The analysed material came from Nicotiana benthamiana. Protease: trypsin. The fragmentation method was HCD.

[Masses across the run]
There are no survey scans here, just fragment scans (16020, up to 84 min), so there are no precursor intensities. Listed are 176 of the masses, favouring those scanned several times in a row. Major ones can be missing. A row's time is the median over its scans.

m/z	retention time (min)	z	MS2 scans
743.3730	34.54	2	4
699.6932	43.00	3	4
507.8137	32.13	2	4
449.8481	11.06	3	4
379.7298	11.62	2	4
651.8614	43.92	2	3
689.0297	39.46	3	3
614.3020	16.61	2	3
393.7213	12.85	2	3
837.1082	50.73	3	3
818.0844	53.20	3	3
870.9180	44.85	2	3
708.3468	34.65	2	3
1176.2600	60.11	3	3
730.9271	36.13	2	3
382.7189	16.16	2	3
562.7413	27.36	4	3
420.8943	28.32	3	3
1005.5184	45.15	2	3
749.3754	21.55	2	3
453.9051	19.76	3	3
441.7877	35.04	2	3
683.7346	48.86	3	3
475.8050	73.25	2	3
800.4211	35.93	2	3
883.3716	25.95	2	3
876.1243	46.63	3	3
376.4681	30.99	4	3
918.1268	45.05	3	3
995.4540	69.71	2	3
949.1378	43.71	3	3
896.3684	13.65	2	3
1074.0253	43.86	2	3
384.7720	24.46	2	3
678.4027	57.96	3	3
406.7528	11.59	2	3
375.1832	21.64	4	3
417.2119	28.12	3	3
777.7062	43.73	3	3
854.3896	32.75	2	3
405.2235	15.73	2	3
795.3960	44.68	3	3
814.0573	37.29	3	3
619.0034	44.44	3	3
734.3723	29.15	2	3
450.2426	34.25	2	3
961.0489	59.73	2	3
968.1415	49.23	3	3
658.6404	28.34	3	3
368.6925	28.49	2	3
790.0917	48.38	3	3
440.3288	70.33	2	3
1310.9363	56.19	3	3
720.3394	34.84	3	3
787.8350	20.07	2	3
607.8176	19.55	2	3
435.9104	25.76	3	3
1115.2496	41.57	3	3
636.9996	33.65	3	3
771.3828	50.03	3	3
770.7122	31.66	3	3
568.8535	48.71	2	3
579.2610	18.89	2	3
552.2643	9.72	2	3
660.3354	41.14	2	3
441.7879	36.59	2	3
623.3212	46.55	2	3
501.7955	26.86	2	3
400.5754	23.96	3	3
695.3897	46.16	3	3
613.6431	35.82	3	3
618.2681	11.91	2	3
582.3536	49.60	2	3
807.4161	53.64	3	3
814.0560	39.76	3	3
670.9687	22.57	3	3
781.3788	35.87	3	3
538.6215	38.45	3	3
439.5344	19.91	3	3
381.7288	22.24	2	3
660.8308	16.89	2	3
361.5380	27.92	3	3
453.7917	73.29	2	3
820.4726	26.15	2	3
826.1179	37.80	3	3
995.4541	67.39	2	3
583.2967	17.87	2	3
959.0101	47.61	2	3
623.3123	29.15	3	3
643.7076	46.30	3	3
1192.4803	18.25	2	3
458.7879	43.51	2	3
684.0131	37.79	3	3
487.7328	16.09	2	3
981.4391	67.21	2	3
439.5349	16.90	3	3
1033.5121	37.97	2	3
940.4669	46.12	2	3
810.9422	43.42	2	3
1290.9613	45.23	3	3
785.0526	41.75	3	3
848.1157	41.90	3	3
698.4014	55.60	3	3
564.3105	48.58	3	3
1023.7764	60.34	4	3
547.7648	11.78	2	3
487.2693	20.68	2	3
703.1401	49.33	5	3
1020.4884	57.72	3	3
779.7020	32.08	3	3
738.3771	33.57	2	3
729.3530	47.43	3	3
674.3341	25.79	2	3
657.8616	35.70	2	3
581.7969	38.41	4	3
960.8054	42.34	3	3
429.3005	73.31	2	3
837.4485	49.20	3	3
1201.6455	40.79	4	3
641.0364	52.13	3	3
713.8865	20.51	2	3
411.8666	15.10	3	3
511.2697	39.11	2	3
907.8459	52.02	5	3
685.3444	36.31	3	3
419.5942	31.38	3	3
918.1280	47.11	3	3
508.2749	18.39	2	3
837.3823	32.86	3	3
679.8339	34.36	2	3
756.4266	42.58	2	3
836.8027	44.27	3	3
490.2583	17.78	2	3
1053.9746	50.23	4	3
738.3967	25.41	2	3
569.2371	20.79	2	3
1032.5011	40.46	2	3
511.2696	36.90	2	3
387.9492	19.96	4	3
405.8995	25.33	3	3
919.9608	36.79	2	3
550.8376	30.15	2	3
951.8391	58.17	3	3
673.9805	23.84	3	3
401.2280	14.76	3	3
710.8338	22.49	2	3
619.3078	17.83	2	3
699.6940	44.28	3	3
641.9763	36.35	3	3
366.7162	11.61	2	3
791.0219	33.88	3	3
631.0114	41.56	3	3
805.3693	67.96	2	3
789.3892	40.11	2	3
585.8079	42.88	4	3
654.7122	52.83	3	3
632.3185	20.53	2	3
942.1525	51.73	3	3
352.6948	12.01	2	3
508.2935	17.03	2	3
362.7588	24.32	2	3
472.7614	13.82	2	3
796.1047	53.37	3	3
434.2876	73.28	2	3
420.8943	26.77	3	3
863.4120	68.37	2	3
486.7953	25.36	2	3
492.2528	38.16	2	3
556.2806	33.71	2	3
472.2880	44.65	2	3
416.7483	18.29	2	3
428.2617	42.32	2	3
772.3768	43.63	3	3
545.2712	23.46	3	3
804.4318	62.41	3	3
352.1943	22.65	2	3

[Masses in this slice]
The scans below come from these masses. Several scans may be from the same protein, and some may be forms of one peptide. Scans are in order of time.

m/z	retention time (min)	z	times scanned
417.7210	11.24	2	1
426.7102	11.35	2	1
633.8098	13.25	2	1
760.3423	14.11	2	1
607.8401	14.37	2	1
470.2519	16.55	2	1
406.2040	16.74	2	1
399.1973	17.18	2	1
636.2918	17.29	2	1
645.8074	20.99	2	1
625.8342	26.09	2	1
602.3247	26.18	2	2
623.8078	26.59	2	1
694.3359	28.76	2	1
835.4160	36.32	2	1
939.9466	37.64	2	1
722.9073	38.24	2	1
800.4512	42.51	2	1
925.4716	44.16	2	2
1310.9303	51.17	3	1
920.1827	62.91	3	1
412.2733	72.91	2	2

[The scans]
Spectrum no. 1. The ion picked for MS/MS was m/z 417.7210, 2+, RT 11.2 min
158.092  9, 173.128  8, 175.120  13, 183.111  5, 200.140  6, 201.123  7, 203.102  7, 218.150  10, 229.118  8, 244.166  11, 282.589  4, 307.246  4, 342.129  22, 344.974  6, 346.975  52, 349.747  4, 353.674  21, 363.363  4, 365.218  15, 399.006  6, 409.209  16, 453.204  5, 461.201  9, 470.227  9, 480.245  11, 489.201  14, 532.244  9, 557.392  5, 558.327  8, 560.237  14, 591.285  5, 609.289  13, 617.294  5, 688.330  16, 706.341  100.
Possible sequences:
1) KPEDFAK, probability 99%
Peaks accounted for: 200.140 [y_2-H2O], 201.123 [y_2-NH3], 218.150 [y_2], 342.129 [internal-PED], 353.674 [y_6²⁺], 365.218 [y_3], 409.209 [precursor-NH3²⁺], 470.227 [b_4], 480.245 [y_4], 489.201 [internal-PEDF], 560.237 [internal-PEDFA], 609.289 [y_5], 617.294 [b_5], 688.330 [b_6], 706.341 [y_6]

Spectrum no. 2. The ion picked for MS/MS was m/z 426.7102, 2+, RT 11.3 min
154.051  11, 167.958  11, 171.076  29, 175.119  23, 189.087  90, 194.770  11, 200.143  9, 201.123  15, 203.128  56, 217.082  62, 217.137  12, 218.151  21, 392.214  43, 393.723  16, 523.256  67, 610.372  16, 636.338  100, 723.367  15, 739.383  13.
Possible sequences:
1) SELMSSAK, probability 98%
Peaks accounted for: 189.087 [a_2], 201.123 [y_2-NH3], 217.082 [b_2], 218.151 [y_2], 392.214 [y_4], 523.256 [y_5], 636.338 [y_6]

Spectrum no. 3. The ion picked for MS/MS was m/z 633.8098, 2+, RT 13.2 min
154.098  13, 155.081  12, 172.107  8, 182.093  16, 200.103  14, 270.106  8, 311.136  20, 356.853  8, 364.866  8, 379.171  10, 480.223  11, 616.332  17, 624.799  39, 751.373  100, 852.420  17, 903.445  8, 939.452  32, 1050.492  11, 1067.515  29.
Possible sequences:
1) QAQSTPSAFSSR, probability 90%
Peaks accounted for: 172.107 [a_2], 182.093 [b_2-H2O], 200.103 [b_2], 311.136 [b_3-NH3], 624.799 [precursor-H2O²⁺], 751.373 [y_7], 852.420 [y_8], 939.452 [y_9], 1050.492 [y_10-NH3], 1067.515 [y_10]

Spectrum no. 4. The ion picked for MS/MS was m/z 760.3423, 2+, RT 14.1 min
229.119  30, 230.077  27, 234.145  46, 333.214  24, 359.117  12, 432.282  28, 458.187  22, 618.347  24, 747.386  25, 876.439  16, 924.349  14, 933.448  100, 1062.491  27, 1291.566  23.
Possible sequences:
1) LDNDEE(+57.02)EGEVVSK, probability 40%
2) LDNDE(+57.02)EEGEVVSK, probability 30%
The fragments leave the site open.
Fragments explained for the first candidate: 229.119 [b_2], 230.077 [internal-DN], 234.145 [y_2], 333.214 [y_3], 359.117 [internal-NDE], 432.282 [y_4], 458.187 [b_4], 618.347 [y_6], 747.386 [y_7], 933.448 [y_8], 1062.491 [y_9], 1291.566 [y_11]

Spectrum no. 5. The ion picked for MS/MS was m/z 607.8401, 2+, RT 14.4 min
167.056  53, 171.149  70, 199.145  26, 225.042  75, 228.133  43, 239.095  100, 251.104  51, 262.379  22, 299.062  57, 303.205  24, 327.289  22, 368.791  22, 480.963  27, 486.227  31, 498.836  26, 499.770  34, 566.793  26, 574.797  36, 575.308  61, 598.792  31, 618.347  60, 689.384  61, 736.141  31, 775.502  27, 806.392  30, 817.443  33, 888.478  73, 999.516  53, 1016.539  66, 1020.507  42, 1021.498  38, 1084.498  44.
Possible sequences:
1) VVQAQATVDGVK, probability 99%
Peaks accounted for: 171.149 [a_2], 199.145 [b_2], 303.205 [y_3], 499.770 [y_10-H2O²⁺], 618.347 [y_6], 689.384 [y_7], 817.443 [y_8], 888.478 [y_9], 999.516 [y_10-NH3], 1016.539 [y_10]

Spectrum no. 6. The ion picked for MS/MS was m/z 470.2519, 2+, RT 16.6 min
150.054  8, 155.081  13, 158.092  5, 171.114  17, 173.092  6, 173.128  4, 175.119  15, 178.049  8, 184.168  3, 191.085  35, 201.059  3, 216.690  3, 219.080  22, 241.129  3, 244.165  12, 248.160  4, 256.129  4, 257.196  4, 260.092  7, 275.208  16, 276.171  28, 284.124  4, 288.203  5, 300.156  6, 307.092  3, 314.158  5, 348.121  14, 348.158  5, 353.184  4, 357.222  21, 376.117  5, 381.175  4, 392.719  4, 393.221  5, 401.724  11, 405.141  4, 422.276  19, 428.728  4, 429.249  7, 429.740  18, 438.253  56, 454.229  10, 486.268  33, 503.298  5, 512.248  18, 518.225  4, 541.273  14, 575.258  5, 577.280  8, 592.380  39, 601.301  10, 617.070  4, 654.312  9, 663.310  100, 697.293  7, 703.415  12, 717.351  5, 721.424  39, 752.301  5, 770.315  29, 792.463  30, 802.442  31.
Possible sequences:
1) M(+15.99)AEGIFKK, probability 99%
Peaks accounted for: 155.081 [b_2-CH4SO], 191.085 [a_2], 219.080 [b_2], 257.196 [y_2-H2O], 275.208 [y_2], 284.124 [b_3-CH4SO], 300.156 [internal-EGI], 348.121 [b_3], 405.141 [b_4], 422.276 [y_3], 438.253 [precursor-CH4SO²⁺], 454.229 [b_5-CH4SO], 518.225 [b_5], 592.380 [y_5], 601.301 [b_6-CH4SO], 703.415 [y_6-H2O], 721.424 [y_6], 792.463 [y_7]

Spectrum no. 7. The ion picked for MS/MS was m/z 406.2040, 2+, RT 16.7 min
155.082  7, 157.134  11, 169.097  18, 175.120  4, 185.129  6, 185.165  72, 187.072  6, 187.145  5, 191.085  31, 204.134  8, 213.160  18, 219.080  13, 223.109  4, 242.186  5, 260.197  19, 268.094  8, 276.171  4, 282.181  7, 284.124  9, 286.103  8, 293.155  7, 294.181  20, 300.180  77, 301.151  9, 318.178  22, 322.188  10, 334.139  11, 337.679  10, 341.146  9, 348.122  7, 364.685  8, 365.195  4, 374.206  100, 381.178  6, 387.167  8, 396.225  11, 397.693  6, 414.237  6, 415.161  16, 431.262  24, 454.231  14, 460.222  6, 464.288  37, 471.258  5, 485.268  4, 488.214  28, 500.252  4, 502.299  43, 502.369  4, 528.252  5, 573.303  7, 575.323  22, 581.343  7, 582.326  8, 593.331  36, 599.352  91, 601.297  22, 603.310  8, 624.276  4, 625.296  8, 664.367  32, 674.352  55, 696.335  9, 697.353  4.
Possible sequences:
1) M(+15.99)AEGFLK, probability 35%
2) M(+15.99)AEGIFK, probability 25%
Different peptides fit this precursor.
Fragments explained for the first candidate: 155.082 [b_2-CH4SO], 191.085 [a_2], 219.080 [b_2], 242.186 [y_2-H2O], 260.197 [y_2], 284.124 [b_3-CH4SO], 341.146 [b_4-CH4SO], 348.122 [b_3], 374.206 [precursor-CH4SO²⁺], 397.693 [precursor-NH3²⁺], 464.288 [y_4], 488.214 [b_5-CH4SO], 575.323 [y_5-H2O], 593.331 [y_5], 601.297 [b_6-CH4SO], 664.367 [y_6]

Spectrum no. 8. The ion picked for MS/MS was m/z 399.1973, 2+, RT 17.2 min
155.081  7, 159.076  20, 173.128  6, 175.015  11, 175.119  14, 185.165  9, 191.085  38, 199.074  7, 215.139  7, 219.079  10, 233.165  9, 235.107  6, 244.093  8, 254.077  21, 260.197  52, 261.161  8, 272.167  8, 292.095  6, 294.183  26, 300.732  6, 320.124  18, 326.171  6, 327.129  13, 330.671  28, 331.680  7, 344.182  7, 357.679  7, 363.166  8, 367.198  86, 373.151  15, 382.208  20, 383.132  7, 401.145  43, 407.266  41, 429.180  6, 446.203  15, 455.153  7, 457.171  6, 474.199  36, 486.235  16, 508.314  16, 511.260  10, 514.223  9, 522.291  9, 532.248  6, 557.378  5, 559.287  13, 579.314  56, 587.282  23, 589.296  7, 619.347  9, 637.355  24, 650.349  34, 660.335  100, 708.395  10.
Possible sequences:
1) M(+15.99)AGDFLK, probability 99%
Peaks accounted for: 155.081 [b_2-CH4SO], 191.085 [a_2], 219.079 [b_2], 244.093 [internal-AGD], 260.197 [y_2], 320.124 [internal-GDF], 327.129 [b_4-CH4SO], 367.198 [precursor-CH4SO²⁺], 407.266 [y_3], 474.199 [b_5-CH4SO], 522.291 [y_4], 579.314 [y_5], 587.282 [b_6-CH4SO], 650.349 [y_6]

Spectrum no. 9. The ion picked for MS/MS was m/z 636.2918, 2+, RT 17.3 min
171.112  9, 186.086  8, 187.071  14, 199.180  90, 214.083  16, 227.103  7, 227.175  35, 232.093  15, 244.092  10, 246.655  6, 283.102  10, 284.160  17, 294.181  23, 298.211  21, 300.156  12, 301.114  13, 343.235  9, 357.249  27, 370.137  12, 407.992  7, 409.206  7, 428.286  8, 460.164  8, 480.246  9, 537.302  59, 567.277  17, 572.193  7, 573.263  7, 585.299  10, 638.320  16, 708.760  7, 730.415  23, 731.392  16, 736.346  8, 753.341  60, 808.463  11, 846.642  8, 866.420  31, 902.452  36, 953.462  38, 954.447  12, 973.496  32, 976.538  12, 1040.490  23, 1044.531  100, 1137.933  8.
Possible sequences:
1) SGSSSIDASADFK, probability 99%
Peaks accounted for: 214.083 [b_3-H2O], 232.093 [b_3], 294.181 [y_2], 300.156 [internal-IDA], 301.114 [b_4-H2O], 409.206 [y_3], 480.246 [y_4], 567.277 [y_5], 638.320 [y_6], 753.341 [y_7], 866.420 [y_8], 953.462 [y_9], 1040.490 [y_10]

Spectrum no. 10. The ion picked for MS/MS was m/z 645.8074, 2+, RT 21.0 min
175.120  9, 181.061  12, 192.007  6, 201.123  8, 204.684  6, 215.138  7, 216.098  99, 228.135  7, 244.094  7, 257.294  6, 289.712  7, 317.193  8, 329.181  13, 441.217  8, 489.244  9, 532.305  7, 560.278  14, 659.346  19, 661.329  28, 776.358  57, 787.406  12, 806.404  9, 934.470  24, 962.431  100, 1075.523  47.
Possible sequences:
1) SQIWDTAGQER, probability 99%
Peaks accounted for: 175.120 [y_1], 216.098 [b_2], 329.181 [b_3], 489.244 [y_4], 560.278 [y_5], 661.329 [y_6], 776.358 [y_7], 962.431 [y_8], 1075.523 [y_9]

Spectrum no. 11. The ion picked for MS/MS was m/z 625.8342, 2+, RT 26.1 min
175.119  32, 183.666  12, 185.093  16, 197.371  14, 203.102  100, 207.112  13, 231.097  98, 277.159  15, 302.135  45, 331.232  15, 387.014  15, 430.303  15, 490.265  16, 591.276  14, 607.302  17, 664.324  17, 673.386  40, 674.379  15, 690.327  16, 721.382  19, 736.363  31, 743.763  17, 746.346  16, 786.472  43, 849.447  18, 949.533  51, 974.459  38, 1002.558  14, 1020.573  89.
Possible sequences:
1) TEAYLNEVALK, probability 99%
Peaks accounted for: 203.102 [a_2], 231.097 [b_2], 302.135 [b_3], 331.232 [y_3], 430.303 [y_4], 673.386 [y_6], 786.472 [y_7], 949.533 [y_8], 1002.558 [y_9-H2O], 1020.573 [y_9]

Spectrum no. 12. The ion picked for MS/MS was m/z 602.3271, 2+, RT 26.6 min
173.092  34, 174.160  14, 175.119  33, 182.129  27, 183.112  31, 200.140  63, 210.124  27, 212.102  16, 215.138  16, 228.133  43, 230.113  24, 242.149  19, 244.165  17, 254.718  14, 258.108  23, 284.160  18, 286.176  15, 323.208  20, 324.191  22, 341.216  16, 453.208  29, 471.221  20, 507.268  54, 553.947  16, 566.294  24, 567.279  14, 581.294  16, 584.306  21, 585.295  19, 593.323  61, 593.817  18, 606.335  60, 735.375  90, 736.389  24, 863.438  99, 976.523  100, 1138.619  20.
Possible sequences:
1) QVIQEVFANR, probability 99%
Peaks accounted for: 175.119 [y_1], 200.140 [a_2], 210.124 [b_2-H2O], 228.133 [b_2], 230.113 [internal-QE-CO], 242.149 [internal-IQ], 258.108 [internal-QE], 323.208 [b_3-H2O], 324.191 [b_3-NH3], 341.216 [b_3], 507.268 [y_4], 581.294 [b_5-NH3], 593.323 [precursor-H2O²⁺], 593.817 [precursor-NH3²⁺], 606.335 [y_5], 735.375 [y_6], 863.438 [y_7], 976.523 [y_8]

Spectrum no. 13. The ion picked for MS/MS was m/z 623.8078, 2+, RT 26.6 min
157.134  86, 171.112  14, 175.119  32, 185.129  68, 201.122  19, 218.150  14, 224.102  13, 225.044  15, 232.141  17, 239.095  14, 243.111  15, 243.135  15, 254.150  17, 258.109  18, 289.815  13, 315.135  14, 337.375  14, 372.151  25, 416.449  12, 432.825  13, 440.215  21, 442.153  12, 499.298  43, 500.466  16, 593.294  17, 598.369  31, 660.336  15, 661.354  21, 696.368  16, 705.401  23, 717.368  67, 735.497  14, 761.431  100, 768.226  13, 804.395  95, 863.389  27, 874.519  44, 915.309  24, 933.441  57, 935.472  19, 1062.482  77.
Possible sequences:
1) ALEESGGWLER, probability 99%
Peaks accounted for: 157.134 [a_2], 175.119 [y_1], 185.129 [b_2], 243.135 [internal-LE], 660.336 [y_5], 717.368 [y_6], 804.395 [y_7], 933.441 [y_8], 1062.482 [y_9]

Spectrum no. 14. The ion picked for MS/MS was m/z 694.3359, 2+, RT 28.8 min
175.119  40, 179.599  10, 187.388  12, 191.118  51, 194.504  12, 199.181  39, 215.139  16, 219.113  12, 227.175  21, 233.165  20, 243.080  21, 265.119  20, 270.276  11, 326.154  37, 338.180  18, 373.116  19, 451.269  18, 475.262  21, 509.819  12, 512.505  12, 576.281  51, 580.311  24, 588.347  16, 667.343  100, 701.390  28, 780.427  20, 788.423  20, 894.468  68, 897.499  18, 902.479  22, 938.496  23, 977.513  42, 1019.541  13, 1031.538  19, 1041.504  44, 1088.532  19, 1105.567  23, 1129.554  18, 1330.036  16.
Possible sequences:
1) AFQM(+15.99)NLSEIYR, probability 99%
Peaks accounted for: 175.119 [y_1], 191.118 [a_2], 219.113 [b_2], 338.180 [y_2], 451.269 [y_3], 576.281 [y_9-H2O²⁺], 580.311 [y_4], 667.343 [y_5], 780.427 [y_6], 894.468 [y_7], 977.513 [y_8-CH4SO], 1041.504 [y_8], 1105.567 [y_9-CH4SO]

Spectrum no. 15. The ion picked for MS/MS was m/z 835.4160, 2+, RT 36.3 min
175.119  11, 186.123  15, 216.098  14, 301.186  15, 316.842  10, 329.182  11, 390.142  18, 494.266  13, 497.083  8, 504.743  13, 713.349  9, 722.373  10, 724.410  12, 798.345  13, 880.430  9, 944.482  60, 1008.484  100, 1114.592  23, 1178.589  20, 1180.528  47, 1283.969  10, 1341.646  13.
Possible sequences:
1) ASGLYGLPLSPM(+15.99)EYR, probability 90%
Peaks accounted for: 175.119 [y_1], 216.098 [b_3], 301.186 [a_4], 329.182 [b_4], 504.743 [y_8²⁺], 798.345 [y_6], 944.482 [y_8-CH4SO], 1008.484 [y_8], 1114.592 [y_10-CH4SO], 1178.589 [y_10], 1341.646 [y_11]

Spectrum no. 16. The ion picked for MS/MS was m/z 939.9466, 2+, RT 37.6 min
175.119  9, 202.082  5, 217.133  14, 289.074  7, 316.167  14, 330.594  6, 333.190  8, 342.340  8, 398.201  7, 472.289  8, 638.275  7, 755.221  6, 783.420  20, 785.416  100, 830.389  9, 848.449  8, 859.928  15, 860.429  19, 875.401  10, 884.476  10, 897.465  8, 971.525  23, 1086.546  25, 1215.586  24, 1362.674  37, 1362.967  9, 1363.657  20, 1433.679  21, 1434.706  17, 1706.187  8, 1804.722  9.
Possible sequences: unidentified

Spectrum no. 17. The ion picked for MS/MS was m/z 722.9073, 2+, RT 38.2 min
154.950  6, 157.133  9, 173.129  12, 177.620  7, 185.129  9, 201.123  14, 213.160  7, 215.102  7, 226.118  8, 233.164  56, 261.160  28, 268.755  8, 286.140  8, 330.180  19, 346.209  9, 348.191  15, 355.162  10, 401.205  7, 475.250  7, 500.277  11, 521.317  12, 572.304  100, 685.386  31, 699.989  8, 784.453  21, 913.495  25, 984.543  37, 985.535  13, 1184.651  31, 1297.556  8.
Possible sequences:
1) FISLAEVIPEQAK, probability 99%
Peaks accounted for: 157.133 [internal-LA-CO], 185.129 [internal-LA], 201.123 [y_2-NH3], 213.160 [internal-VI], 233.164 [a_2], 261.160 [b_2], 330.180 [b_3-H2O], 346.209 [y_3], 348.191 [b_3], 355.162 [internal-PEQ], 401.205 [internal-SLAE], 475.250 [y_4], 572.304 [y_5], 685.386 [y_6], 784.453 [y_7], 913.495 [y_8], 984.543 [y_9], 1184.651 [y_11]

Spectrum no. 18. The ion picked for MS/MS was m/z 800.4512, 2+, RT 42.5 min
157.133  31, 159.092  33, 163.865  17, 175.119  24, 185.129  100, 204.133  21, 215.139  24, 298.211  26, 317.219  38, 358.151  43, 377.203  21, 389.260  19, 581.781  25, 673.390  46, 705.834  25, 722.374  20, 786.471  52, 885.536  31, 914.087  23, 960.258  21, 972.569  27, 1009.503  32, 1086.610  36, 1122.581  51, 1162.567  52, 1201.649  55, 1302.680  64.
Possible sequences:
1) IALTDNSVIEQVLGK, probability 99%
Peaks accounted for: 157.133 [a_2], 185.129 [b_2], 204.133 [y_2], 215.139 [internal-LT], 298.211 [b_3], 317.219 [y_3], 673.390 [y_6], 786.471 [y_7], 885.536 [y_8], 972.569 [y_9], 1086.610 [y_10], 1201.649 [y_11], 1302.680 [y_12]

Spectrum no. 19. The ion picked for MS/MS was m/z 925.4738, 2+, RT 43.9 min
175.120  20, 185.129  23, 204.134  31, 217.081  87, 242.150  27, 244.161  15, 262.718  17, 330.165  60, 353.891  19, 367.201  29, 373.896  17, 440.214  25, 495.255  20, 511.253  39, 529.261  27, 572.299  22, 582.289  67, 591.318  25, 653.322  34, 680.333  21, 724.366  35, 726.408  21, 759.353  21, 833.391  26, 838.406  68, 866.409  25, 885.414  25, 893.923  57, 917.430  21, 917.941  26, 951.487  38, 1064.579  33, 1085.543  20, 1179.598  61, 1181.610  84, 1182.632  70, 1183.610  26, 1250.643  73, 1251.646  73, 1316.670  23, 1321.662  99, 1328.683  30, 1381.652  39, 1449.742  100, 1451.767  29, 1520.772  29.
Possible sequences:
1) SELAGAAADLLNAASQYGK, probability 90%
Peaks accounted for: 185.129 [internal-LA], 204.134 [y_2], 217.081 [b_2], 242.150 [internal-LAG], 330.165 [b_3], 367.201 [y_3], 440.214 [b_5-H2O], 495.255 [y_4], 511.253 [b_6-H2O], 529.261 [b_6], 582.289 [y_5], 653.322 [y_6], 724.366 [y_7], 838.406 [y_8], 951.487 [y_9], 1064.579 [y_10], 1179.598 [y_11], 1250.643 [y_12], 1251.646 [y_12 13C], 1321.662 [y_13], 1449.742 [y_15], 1520.772 [y_16]

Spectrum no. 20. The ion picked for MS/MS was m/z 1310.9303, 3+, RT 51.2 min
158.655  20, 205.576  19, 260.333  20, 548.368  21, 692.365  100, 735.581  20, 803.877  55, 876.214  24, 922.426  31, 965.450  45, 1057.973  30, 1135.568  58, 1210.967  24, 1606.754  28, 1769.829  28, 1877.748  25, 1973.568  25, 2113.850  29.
Possible sequences: unidentified

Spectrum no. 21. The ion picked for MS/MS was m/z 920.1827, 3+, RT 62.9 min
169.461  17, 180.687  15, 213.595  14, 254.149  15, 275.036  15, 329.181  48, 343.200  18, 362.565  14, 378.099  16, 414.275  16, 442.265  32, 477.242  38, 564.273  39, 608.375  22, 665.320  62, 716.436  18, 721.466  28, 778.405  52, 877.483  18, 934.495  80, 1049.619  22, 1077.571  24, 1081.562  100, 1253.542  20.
Possible sequences:
1) IASAVPIIANVIVTDSIFGVLTSSTGGR, probability 90%
Peaks accounted for: 254.149 [b_3-H2O], 329.181 [internal-ASAV], 343.200 [b_4], 442.265 [b_5], 477.242 [y_5], 564.273 [y_6], 608.375 [internal-PIIANV], 665.320 [y_7], 778.405 [y_8], 877.483 [y_9], 934.495 [y_10], 1081.562 [y_11]

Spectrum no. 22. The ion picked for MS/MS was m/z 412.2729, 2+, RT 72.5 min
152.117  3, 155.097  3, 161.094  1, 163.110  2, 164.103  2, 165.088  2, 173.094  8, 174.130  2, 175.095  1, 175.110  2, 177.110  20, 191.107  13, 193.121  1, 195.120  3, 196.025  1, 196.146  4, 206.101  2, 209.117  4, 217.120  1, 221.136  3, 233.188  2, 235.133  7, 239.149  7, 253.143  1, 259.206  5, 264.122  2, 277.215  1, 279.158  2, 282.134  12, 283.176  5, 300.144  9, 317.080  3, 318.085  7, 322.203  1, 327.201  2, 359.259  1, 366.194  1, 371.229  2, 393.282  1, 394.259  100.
Possible sequences: no confident match

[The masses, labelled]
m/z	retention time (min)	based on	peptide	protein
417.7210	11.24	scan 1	KPEDFAK	Chlorophyll a-b binding protein, chloroplastic (A0A1U7WVM1)
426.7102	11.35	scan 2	SELMSSAK	Uncharacterized protein LOC104249841 isoform X1 (A0A1U7YNH8)
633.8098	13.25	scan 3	QAQSTPSAFSSR	Probable LRR receptor-like serine/threonine-protein kinase At4g20940 isoform X1 (A0A1U7YQU7)
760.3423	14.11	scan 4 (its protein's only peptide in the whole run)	LDNDEE(+57.02)EGEVVSK (only a guess)	non-specific serine/threonine protein kinase (A0A1U7YH29), if the peptide is right (rests on one peptide)
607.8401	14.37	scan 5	VVQAQATVDGVK	Uncharacterized protein LOC104227426 (A0A1U7WH43)
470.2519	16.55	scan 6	M(+15.99)AEGIFKK	Uncharacterized protein LOC104249841 isoform X1 (A0A1U7YNH8)
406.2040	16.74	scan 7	M(+15.99)AEGFLK (only a guess)	-
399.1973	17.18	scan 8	M(+15.99)AGDFLK	Uncharacterized protein LOC104249841 isoform X1 (A0A1U7YNH8)
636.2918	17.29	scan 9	SGSSSIDASADFK	Bacterial Ig-like domain-containing protein (A0A1S4C1S8)
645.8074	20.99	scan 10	SQIWDTAGQER	Ras-related protein RABA2a-like (A0A1U7VPB0)
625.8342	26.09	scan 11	TEAYLNEVALK	BTB/POZ domain-containing protein At5g67385 (A0A1U7X7E5)
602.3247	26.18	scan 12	QVIQEVFANR	Calreticulin (A0A1U7XIC5)
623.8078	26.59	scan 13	ALEESGGWLER	Xyloglucan glycosyltransferase 4 (A0A1U7X3W0)
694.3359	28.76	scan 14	AFQM(+15.99)NLSEIYR	Ras-related protein RABA2a-like (A0A1U7VPB0)
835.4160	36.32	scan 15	ASGLYGLPLSPM(+15.99)EYR	Bacterial Ig-like domain-containing protein (A0A1S4C1S8)
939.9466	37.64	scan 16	not assigned	-
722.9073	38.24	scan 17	FISLAEVIPEQAK	BTB/POZ domain-containing protein At5g67385 (A0A1U7X7E5)
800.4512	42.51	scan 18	IALTDNSVIEQVLGK	a variant or close relative of 60S ribosomal protein L7-4 (A0A1U7WWG3)
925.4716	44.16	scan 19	SELAGAAADLLNAASQYGK	Uncharacterized protein LOC104249841 isoform X1 (A0A1U7YNH8)
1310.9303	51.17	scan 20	not assigned	-
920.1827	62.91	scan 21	IASAVPIIANVIVTDSIFGVLTSSTGGR	Uncharacterized protein LOC104227426 (A0A1U7WH43)
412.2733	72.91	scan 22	probably a PEG-type polymer or detergent, in a series 44.026 Da apart in neutral mass	-

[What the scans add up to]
- Scans 2, 6, 8 and 19: 4 peptides of Uncharacterized protein LOC104249841 isoform X1 (LOC104249841, A0A1U7YNH8, Nicotiana sylvestris). These scans cover residues 29-36, 57-75, 142-149 and 170-176 of its 178 residues.
- Scans 5 and 21: 2 peptides of Uncharacterized protein LOC104227426 (LOC104227426, A0A1U7WH43, Nicotiana sylvestris). These scans cover residues 155-182 and 474-485 of its 691 residues.
- Scans 9 and 15: 2 peptides of Bacterial Ig-like domain-containing protein (LOC107814239, A0A1S4C1S8, Nicotiana tabacum). These scans cover residues 579-593 and 1048-1060 of its 1078 residues.
- Scans 10 and 14: 2 peptides of Ras-related protein RABA2a-like (LOC104215946, A0A1U7VPB0, Nicotiana sylvestris). These scans cover residues 63-73 and 165-175 of its 215 residues.
- Scans 11 and 17: 2 peptides of BTB/POZ domain-containing protein At5g67385 (LOC104231149, A0A1U7X7E5, Nicotiana sylvestris). These scans cover residues 140-150 and 414-426 of its 620 residues.